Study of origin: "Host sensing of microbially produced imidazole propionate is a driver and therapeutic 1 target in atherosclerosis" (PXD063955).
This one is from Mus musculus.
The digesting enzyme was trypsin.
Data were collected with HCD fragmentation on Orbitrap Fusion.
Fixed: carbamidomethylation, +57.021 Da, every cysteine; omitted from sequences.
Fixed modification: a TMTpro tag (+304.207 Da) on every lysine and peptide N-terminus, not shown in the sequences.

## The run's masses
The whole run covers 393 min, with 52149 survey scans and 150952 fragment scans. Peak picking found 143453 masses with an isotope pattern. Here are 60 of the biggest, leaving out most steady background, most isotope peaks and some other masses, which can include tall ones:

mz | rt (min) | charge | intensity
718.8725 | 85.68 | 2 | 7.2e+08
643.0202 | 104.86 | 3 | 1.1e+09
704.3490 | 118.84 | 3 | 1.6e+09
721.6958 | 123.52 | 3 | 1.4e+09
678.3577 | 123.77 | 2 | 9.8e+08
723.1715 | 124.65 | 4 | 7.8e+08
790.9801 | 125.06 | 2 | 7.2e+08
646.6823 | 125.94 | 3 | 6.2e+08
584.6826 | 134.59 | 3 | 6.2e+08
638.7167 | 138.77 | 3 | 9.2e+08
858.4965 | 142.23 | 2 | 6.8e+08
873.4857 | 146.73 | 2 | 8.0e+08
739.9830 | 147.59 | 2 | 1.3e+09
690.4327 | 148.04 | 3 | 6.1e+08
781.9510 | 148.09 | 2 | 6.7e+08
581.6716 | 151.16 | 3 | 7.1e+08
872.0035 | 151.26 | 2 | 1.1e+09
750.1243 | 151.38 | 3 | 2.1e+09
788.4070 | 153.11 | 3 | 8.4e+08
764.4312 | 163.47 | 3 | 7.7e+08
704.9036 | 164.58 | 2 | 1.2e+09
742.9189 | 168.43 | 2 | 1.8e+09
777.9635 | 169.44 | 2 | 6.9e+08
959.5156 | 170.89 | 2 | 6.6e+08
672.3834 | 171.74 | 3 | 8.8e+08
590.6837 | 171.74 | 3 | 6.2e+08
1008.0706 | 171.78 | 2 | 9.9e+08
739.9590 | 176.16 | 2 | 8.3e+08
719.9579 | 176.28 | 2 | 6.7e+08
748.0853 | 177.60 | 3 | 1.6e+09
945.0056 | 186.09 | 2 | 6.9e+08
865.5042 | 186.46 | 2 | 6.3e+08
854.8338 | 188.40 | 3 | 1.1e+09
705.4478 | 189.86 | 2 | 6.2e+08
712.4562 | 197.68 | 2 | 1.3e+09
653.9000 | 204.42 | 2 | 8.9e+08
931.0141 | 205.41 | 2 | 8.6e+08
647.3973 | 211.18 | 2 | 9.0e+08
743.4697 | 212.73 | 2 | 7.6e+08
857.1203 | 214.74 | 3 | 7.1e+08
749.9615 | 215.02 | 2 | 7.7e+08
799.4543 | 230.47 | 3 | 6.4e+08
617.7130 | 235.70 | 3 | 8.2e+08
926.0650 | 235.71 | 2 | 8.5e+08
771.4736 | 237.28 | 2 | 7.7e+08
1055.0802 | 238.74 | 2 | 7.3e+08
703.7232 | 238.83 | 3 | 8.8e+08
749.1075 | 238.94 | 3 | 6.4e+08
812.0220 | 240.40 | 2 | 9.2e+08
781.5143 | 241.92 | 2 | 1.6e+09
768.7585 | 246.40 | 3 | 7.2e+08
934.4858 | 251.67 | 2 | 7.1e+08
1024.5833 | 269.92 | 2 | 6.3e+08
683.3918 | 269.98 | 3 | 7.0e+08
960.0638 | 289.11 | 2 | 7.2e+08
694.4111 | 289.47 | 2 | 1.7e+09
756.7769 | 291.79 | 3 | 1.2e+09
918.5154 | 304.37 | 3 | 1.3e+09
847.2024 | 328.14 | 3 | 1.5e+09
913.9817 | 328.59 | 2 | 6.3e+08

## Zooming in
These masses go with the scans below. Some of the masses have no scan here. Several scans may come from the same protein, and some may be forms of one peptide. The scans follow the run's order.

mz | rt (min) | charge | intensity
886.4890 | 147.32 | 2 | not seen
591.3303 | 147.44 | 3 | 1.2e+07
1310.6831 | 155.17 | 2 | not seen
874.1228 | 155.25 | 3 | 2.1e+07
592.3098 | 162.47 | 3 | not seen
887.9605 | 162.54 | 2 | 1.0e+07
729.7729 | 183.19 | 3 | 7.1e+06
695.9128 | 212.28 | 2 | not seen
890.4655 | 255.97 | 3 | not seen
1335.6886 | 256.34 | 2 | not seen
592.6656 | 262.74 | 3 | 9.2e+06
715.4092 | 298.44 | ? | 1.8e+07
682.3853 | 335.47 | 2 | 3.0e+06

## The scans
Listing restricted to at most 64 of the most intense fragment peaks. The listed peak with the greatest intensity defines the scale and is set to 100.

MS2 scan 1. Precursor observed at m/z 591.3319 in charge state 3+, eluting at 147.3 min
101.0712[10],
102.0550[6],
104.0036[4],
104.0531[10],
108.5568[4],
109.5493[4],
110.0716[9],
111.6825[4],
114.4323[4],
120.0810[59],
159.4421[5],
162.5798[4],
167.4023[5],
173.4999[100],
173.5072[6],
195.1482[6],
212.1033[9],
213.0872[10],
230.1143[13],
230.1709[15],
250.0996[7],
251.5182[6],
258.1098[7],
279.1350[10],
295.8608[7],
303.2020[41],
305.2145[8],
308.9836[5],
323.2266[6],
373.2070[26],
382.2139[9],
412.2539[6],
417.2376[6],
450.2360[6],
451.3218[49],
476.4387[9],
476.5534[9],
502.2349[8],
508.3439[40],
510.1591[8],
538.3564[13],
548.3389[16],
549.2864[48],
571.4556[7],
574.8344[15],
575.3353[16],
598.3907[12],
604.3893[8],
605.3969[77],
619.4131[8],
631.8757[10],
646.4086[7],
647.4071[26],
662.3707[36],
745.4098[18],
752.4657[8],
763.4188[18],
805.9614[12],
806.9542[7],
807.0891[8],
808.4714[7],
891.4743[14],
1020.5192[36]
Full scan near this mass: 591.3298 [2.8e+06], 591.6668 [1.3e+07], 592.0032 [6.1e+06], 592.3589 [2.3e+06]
Best match: EDITQEFPGK, 99%
From: Eukaryotic translation initiation factor 4 gamma 2 (Eif4g2, Q62448)
Annotated peaks: 605.40 (y3+), 120.08 (immonium F), 451.32 (y1+), 549.29 (b2+), 303.20 (y3++), 508.34 (y2+), 1020.52 (b6+), 662.37 (b3+), 745.41 (b4-H2O+), 763.42 (b4+), 891.47 (b5+), 230.11 (internal TQ), 101.07 (immonium Q), 212.10 (internal TQ-H2O), 305.21 (whole tag), 502.23 (internal QEFP), 752.47 (y4+), 258.11 (internal QE), 102.06 (immonium E)

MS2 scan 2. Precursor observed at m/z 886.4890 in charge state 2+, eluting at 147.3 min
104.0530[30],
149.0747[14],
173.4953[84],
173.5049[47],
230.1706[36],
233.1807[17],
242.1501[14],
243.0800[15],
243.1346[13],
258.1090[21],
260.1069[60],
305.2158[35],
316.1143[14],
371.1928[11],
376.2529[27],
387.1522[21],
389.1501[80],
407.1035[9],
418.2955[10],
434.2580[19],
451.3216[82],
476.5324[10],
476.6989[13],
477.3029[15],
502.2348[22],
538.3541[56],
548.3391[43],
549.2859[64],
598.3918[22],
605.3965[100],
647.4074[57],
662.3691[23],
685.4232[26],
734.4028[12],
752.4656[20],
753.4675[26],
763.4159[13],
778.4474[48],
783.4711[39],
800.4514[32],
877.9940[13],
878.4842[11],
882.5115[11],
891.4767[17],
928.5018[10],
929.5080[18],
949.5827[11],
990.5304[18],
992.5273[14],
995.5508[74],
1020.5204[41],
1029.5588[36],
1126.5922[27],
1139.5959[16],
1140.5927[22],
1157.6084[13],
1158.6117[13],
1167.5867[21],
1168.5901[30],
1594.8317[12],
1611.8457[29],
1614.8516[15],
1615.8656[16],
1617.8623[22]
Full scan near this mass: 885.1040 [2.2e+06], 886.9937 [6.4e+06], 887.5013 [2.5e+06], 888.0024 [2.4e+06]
Same neutral mass as scan 1, in a different charge state and at about the same time. Recurring here: that scan's b2+, b3+, b4+, b5+, b6+, y1+, y3+ and y4+.
Best match: EDITQEFPGK, 99%
From: Eukaryotic translation initiation factor 4 gamma 2 (Eif4g2, Q62448)
Annotated peaks: 605.40 (y3+), 451.32 (y1+), 549.29 (b2+), 1020.52 (b6+), 305.22 (whole tag), 1168.59 (b7+ isotope), 662.37 (b3+), 502.23 (internal QEFP), 1140.59 (a7+ isotope), 1167.59 (b7+), 752.47 (y4+), 434.26 (b1+), 891.48 (b5+), 1139.60 (a7+), 992.53 (a6+), 763.42 (b4+)
Further peaks fit a co-eluting peptide: ATAVMPDGQFK/2 at m/z 887.00, with 477.30 (b2+), 548.34 (b3+), 598.39 (y2+), 647.41 (b4+), 778.45 (b5+), 783.47 (y4+), 990.53 (b7+), 995.55 (y6+), 1126.59 (y7+)

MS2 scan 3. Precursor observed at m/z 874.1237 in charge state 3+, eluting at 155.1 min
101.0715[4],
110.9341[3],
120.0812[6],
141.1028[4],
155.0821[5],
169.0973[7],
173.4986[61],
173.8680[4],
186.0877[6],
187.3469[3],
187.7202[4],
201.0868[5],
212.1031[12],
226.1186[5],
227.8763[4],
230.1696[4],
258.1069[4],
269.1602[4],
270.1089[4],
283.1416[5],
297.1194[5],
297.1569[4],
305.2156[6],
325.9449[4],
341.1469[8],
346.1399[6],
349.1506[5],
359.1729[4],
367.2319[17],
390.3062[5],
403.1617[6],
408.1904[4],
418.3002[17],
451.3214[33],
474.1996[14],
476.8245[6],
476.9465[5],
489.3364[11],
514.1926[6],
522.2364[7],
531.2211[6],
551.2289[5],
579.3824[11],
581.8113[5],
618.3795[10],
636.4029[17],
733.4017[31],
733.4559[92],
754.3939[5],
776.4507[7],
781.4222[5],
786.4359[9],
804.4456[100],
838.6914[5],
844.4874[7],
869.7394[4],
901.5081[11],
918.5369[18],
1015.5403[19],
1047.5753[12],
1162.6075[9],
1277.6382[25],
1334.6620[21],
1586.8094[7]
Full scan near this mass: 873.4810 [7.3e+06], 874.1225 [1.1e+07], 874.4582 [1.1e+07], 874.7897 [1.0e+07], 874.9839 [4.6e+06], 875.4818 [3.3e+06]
Best match: LAEDAPNFDGPAAEGQPGQK, 99%
From: Eukaryotic translation initiation factor 4 gamma 2 (Eif4g2, Q62448)
Annotated peaks: 804.45 (b5+), 733.46 (y4+), 451.32 (y1+), 733.40 (b4+), 1277.64 (b9+), 1334.66 (b10+), 1015.54 (b7+), 918.54 (y6+), 636.40 (y3+), 418.30 (b1+), 367.23 (y4++), 474.20 (internal PNFD), 1047.58 (y7+), 212.10 (internal PN), 489.34 (b2+), 579.38 (y2+), 618.38 (b3+), 786.44 (b5-H2O+), 1162.61 (b8+), 341.15 (internal DGPA), 776.45 (a5+), 844.49 (y5-NH3+), 169.10 (internal AP), 186.09 (internal GQ), 120.08 (immonium F), 531.22 (internal PNFDG), 305.22 (whole tag), 390.31 (a1+), 155.08 (internal GP), 201.09 (internal AE), 283.14 (internal APN), 226.12 (internal QP), 101.07 (immonium Q), 359.17 (internal PNF), 141.10 (internal AP-CO), 270.11 (internal DGP), 297.16 (internal GPAA)

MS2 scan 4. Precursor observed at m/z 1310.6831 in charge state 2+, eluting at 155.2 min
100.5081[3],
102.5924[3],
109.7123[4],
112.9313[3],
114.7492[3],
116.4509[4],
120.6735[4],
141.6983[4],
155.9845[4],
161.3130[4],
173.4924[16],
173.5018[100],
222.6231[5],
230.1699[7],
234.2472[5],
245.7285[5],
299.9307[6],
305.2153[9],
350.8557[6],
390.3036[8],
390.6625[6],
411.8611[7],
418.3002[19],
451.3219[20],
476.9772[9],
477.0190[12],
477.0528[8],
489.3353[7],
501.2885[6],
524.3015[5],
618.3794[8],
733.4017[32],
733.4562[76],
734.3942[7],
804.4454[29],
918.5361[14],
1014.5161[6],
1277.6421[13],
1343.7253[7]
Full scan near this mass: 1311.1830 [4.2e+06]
The same neutral mass as scan 3, in a different charge state and at about the same time. Recurring here: that scan's b2+, b3+, b4+, b5+, b9+, y1+, y4+ and y6+.
Best match: LAEDAPNFDGPAAEGQPGQK, 90%
From: Eukaryotic translation initiation factor 4 gamma 2 (Eif4g2, Q62448)
Annotated peaks: 733.46 (y4+), 733.40 (b4+), 804.45 (b5+), 451.32 (y1+), 418.30 (b1+), 918.54 (y6+), 1277.64 (b9+), 305.22 (whole tag), 618.38 (b3+), 390.30 (a1+), 1343.73 (y11+), 489.34 (b2+)

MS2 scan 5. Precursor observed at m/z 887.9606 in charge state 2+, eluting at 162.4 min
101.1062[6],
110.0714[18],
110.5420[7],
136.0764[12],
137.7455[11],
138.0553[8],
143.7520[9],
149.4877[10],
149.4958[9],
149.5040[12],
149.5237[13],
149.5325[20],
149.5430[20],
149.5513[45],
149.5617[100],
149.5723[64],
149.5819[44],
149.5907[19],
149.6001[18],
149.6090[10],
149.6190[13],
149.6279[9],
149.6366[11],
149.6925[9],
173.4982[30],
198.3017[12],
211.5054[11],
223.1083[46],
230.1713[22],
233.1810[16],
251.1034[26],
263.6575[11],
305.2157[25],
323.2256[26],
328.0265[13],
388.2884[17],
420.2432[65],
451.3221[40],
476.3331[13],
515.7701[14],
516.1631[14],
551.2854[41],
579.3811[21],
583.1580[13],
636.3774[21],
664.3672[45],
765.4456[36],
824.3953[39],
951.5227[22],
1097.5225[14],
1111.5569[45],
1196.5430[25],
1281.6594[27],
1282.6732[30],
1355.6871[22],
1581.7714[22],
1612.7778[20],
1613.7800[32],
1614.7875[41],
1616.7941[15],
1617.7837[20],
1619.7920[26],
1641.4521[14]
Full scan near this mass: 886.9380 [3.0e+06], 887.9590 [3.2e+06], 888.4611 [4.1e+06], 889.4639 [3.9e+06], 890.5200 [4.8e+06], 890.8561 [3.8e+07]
Best match: DMICWGEQK, 99%
From: Phosphomevalonate kinase (Pmvk, Q9D1G2)
Annotated peaks: 420.24 (b1+), 1111.56 (y6+), 664.37 (b3+), 551.29 (b2+), 451.32 (y1+), 824.40 (b4+), 765.45 (y4+), 305.22 (whole tag), 1196.54 (b7+), 1355.69 (y8+), 951.52 (y5+), 579.38 (y2+), 636.38 (a3+)

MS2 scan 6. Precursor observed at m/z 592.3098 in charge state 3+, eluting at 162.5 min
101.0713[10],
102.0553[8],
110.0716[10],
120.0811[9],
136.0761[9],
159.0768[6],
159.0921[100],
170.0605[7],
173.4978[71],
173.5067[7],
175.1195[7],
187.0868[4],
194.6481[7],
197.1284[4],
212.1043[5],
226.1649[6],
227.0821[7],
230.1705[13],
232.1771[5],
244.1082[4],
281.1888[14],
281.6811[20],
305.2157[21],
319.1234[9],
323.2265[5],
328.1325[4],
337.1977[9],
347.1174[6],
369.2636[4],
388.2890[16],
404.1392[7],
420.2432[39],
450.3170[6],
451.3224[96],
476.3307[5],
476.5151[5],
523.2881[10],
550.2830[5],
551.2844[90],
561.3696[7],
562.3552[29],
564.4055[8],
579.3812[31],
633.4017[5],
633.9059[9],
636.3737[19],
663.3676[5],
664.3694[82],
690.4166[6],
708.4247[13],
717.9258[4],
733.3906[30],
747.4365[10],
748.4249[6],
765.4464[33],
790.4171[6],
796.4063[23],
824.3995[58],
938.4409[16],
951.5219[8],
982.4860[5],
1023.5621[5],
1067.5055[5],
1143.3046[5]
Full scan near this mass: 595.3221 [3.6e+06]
Same neutral mass as scan 5, in a different charge state and at about the same time. Recurring here: scan 5's b1+, b2+, b3+, b4+, y1+, y2+, y4+ and y5+.
Best match: DMICWGEQK, 99%
From: Phosphomevalonate kinase (Pmvk, Q9D1G2)
Annotated peaks: 159.09 (immonium W), 451.32 (y1+), 551.28 (b2+), 664.37 (b3+), 824.40 (b4+), 420.24 (b1+), 765.45 (y4+), 579.38 (y2+), 562.36 (y2-NH3+), 796.41 (a4+), 305.22 (whole tag), 281.68 (y2-NH3++), 636.37 (a3+), 708.42 (y3+), 747.44 (y4-H2O+), 523.29 (a2+), 101.07 (immonium Q), 319.12 (internal CW-CO), 102.06 (immonium E), 951.52 (y5+), 561.37 (y2-H2O+), 404.14 (internal CWG), 226.16 (y1++), 347.12 (internal CW), 690.42 (y3-H2O+), 748.42 (y4-NH3+), 1067.51 (b6+), 244.11 (internal WG)

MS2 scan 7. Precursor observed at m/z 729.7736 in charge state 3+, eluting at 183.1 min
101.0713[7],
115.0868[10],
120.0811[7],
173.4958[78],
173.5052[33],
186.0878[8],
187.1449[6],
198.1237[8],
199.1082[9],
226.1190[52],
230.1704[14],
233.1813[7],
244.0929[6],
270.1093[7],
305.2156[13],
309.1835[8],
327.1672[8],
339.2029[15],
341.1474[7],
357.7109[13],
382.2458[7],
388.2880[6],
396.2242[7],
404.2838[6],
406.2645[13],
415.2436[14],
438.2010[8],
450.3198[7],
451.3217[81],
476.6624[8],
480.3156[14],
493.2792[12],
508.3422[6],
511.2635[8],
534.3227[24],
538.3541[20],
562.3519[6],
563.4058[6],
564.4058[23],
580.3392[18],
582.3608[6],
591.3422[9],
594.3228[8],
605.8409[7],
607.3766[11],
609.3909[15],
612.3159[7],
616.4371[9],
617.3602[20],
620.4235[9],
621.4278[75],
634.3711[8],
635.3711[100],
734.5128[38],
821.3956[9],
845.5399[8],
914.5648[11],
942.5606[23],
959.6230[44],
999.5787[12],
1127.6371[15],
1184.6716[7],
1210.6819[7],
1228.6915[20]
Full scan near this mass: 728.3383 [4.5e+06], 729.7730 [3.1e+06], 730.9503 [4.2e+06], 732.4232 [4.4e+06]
Best match: TQTPPLGQTPQLGLK, 99%
From: Eukaryotic translation initiation factor 4 gamma 2 (Eif4g2, Q62448)
Annotated peaks: 635.37 (b3+), 451.32 (y1+), 621.43 (y3+), 226.12 (internal PQ), 959.62 (y6+), 734.51 (y4+), 534.32 (b2+), 942.56 (b6+), 564.41 (y2+), 1228.69 (b9+), 617.36 (b3-H2O+), 1127.64 (b8+), 339.20 (internal PQL), 480.32 (y6++), 305.22 (whole tag), 406.26 (b1+), 999.58 (b7+), 493.28 (internal PPLGQ), 914.56 (a6+), 607.38 (a3+), 199.11 (internal TP), 845.54 (y5-NH3+), 327.17 (internal QTP), 186.09 (internal GQ), 594.32 (internal PPLGQT), 198.12 (internal PQ-CO), 1210.68 (b9-H2O+), 396.22 (internal PLGQ), 101.07 (immonium Q)

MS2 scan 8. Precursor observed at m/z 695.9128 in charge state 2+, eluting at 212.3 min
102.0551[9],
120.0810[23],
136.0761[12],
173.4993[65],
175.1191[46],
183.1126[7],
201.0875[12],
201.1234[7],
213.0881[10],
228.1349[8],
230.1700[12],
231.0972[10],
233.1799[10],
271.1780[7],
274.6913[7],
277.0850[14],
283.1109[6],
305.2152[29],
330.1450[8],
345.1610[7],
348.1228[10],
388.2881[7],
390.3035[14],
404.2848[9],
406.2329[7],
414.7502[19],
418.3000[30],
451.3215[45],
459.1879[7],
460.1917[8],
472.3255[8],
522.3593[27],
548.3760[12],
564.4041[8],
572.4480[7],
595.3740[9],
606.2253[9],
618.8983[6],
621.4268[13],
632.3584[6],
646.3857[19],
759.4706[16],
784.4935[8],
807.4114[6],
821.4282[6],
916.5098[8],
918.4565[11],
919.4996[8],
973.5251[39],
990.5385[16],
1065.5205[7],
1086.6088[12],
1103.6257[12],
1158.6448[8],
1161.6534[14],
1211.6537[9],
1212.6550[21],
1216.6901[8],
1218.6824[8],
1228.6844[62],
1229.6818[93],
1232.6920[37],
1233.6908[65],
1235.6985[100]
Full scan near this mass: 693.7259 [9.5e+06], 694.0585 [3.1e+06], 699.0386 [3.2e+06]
Best match: LGGNICALLR, 99%
From: Phosphomevalonate kinase (Pmvk, Q9D1G2)
Annotated peaks: 175.12 (y1+), 973.53 (y9+), 418.30 (b1+), 305.22 (whole tag), 646.39 (b4+), 759.47 (b5+), 990.54 (b7+), 390.30 (a1+), 1086.61 (b8-NH3+), 1103.63 (b8+), 916.51 (y8+), 472.33 (y4+), 919.50 (b6+), 345.16 (internal ICA), 271.18 (y2-NH3+), 632.36 (y5+)

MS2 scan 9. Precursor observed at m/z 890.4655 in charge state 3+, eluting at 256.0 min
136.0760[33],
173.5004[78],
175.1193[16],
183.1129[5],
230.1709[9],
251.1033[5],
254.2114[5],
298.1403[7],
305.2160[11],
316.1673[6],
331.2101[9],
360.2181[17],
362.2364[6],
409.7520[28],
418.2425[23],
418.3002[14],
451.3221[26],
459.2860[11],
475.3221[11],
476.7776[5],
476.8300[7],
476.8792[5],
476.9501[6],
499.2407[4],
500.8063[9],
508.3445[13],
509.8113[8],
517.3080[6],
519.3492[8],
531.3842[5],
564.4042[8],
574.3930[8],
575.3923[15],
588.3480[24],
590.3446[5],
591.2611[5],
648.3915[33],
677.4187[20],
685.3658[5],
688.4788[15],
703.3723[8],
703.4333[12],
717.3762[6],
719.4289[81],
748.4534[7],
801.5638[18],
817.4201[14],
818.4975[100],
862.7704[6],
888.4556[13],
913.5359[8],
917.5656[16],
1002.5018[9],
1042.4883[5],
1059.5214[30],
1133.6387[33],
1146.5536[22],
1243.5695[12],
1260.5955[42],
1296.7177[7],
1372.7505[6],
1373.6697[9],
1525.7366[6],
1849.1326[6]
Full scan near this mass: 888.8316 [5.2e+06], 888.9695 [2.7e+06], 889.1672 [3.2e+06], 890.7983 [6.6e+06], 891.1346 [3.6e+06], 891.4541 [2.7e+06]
Best match: LTEAVVTDYLNSGNANDAVSGVR, 99%
From: Eukaryotic translation initiation factor 4 gamma 2 (Eif4g2, Q62448)
Annotated peaks: 818.50 (b5+), 719.43 (b4+), 1260.60 (y13+), 1133.64 (b8+), 136.08 (immonium Y), 648.39 (b3+), 1059.52 (y11+), 588.35 (y6+), 418.24 (y4+), 1146.55 (y12+), 175.12 (y1+), 917.57 (b6+), 418.30 (b1+), 817.42 (y8+), 888.46 (y9+), 1243.57 (y13-NH3+), 305.22 (whole tag), 1002.50 (y10+), 331.21 (y3+), 1373.67 (y14+), 703.37 (y7+), 519.35 (b2+), 517.31 (y5+), 1042.49 (y11-NH3+), 685.37 (y7-H2O+)

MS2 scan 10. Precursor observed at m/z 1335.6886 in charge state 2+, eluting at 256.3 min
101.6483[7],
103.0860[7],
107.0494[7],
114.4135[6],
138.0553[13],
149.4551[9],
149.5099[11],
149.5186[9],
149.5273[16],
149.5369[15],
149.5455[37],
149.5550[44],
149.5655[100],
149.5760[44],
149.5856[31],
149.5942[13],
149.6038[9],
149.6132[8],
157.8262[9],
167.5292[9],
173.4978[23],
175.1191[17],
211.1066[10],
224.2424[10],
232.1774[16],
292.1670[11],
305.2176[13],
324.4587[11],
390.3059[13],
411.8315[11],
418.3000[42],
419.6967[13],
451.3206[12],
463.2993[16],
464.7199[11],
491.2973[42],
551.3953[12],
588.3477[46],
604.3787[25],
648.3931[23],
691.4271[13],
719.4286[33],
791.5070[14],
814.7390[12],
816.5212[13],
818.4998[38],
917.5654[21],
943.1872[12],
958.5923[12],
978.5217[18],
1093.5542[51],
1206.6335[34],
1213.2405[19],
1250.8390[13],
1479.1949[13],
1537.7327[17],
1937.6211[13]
Best match: LTEAVVTDYLN[+0.9840]SGNANDAVSGVR, 25%; LTEAVVTDYLNSGN[+0.9840]ANDAVSGVR, 25%; LTEAVVTDYLNSGNAN[+0.9840]DAVSGVR, 20%; LTEAVVTDYLNSGNANDAVSGVR with an M+1 precursor, 15%
Deamidation and a 13C precursor both add about 1 Da.
From: Eukaryotic translation initiation factor 4 gamma 2 (Eif4g2, Q62448)
Annotated peaks (best match): 588.35 (y6+), 418.30 (b1+), 818.50 (b5+), 719.43 (b4+), 648.39 (b3+), 917.57 (b6+), 175.12 (y1+), 1537.73 (y15+), 390.31 (a1+), 305.22 (whole tag)

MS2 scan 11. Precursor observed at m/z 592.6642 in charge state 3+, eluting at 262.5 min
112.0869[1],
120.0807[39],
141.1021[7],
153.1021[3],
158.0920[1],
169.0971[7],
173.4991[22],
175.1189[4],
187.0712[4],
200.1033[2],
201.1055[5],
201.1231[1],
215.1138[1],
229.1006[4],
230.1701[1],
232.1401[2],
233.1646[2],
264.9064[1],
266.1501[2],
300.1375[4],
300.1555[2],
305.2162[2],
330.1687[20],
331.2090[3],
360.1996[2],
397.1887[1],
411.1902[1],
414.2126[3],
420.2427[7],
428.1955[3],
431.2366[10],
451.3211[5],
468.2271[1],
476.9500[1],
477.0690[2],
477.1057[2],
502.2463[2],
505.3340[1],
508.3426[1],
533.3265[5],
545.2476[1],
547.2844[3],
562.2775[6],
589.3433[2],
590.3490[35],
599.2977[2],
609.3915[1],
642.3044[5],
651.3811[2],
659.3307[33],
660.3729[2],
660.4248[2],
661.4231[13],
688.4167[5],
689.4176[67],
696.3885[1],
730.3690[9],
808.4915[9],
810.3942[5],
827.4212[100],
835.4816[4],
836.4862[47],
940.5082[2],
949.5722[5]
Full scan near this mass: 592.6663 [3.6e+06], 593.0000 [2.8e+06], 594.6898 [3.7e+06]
Best match: DLGVFIPAPMAQGR, 99%
From: Eukaryotic translation initiation factor 4 gamma 2 (Eif4g2, Q62448)
Annotated peaks: 827.42 (y8+), 689.42 (b4+), 836.49 (b5+), 120.08 (immonium F), 590.35 (b3+), 659.33 (y6+), 330.17 (y6++), 661.42 (a4+), 431.24 (y4+), 808.49 (a5+), 730.37 (y7+), 141.10 (internal PA-CO), 420.24 (b1+), 169.10 (internal PA), 562.28 (y5+), 949.57 (b6+), 810.39 (y8-NH3+), 642.30 (y6-NH3+), 533.33 (b2+), 201.11 (internal PM-CO), 300.14 (internal APM), 175.12 (y1+), 229.10 (internal PM), 414.21 (y8++), 428.20 (internal PMAQ), 266.15 (internal PAP), 305.22 (whole tag), 940.51 (y9+), 232.14 (y2+), 360.20 (y3+), 200.10 (internal AQ), 397.19 (internal PAPM), 545.25 (y5-NH3+), 468.23 (internal PAPMA), 215.11 (y2-NH3+), 112.09 (immonium R-NH3), 505.33 (a2+), 158.09 (y1-NH3+)

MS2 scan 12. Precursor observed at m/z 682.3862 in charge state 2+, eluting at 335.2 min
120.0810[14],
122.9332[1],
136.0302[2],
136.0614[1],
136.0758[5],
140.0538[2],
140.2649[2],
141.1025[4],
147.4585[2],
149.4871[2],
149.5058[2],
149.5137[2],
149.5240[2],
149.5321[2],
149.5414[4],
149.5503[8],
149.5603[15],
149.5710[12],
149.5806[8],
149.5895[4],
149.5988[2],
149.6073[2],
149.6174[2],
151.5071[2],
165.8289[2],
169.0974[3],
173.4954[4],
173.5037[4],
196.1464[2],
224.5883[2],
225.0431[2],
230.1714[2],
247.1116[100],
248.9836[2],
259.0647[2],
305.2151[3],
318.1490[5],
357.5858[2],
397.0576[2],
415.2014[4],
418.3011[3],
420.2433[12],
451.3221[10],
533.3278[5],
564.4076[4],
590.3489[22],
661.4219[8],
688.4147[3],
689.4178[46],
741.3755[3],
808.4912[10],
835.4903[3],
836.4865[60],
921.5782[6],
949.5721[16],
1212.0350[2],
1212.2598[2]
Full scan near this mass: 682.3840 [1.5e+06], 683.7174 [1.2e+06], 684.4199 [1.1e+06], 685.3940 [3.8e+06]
Relative to scan 11, the neutral mass is about 412.21 Da lighter. Shared peaks include that scan's b1+, b2+, b3+, b4+, b5+ and b6+. Shifted by that mass: that scan's y6+ to 247.11 (y2+ here), y7+ to 318.15 (y3+ here), y8+ to 415.20 (y4+ here).
Best match: DLGVFIPAPM, 99%
From: Eukaryotic translation initiation factor 4 gamma 2 (Eif4g2, Q62448)
Annotated peaks: 247.11 (y2+), 836.49 (b5+), 689.42 (b4+), 590.35 (b3+), 949.57 (b6+), 120.08 (immonium F), 420.24 (b1+), 808.49 (a5+), 661.42 (a4+), 921.58 (a6+), 533.33 (b2+), 318.15 (y3+), 141.10 (internal PA-CO), 415.20 (y4+), 169.10 (internal PA), 305.22 (whole tag)

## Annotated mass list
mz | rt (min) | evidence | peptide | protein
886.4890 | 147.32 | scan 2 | EDITQEFPGK | Eif4g2
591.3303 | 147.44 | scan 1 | EDITQEFPGK | Eif4g2
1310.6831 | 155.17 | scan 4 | LAEDAPNFDGPAAEGQPGQK | Eif4g2
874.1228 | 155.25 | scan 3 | LAEDAPNFDGPAAEGQPGQK | Eif4g2
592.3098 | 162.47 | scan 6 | DMICWGEQK | Pmvk
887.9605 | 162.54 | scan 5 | DMICWGEQK | Pmvk
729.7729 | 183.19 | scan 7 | TQTPPLGQTPQLGLK | Eif4g2
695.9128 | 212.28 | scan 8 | LGGNICALLR | Pmvk
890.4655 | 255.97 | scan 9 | LTEAVVTDYLNSGNANDAVSGVR | Eif4g2
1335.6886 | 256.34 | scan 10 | LTEAVVTDYLN[+0.9840]SGNANDAVSGVR (uncertain) | Eif4g2
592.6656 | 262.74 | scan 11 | DLGVFIPAPMAQGR | Eif4g2
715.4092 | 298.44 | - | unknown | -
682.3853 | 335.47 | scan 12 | DLGVFIPAPM | Eif4g2

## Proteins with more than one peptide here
- Scans 1, 2, 3, 4, 7, 9, 10, 11 and 12: 6 peptides of Eukaryotic translation initiation factor 4 gamma 2 (Eif4g2, Q62448). These scans cover residues 139-158, 333-346, 505-519, 546-568 and 870-879 of its 906 residues.
- Scans 5, 6 and 8: 2 peptides of Phosphomevalonate kinase (Pmvk, Q9D1G2). These scans cover residues 33-42 and 75-83 of its 192 residues.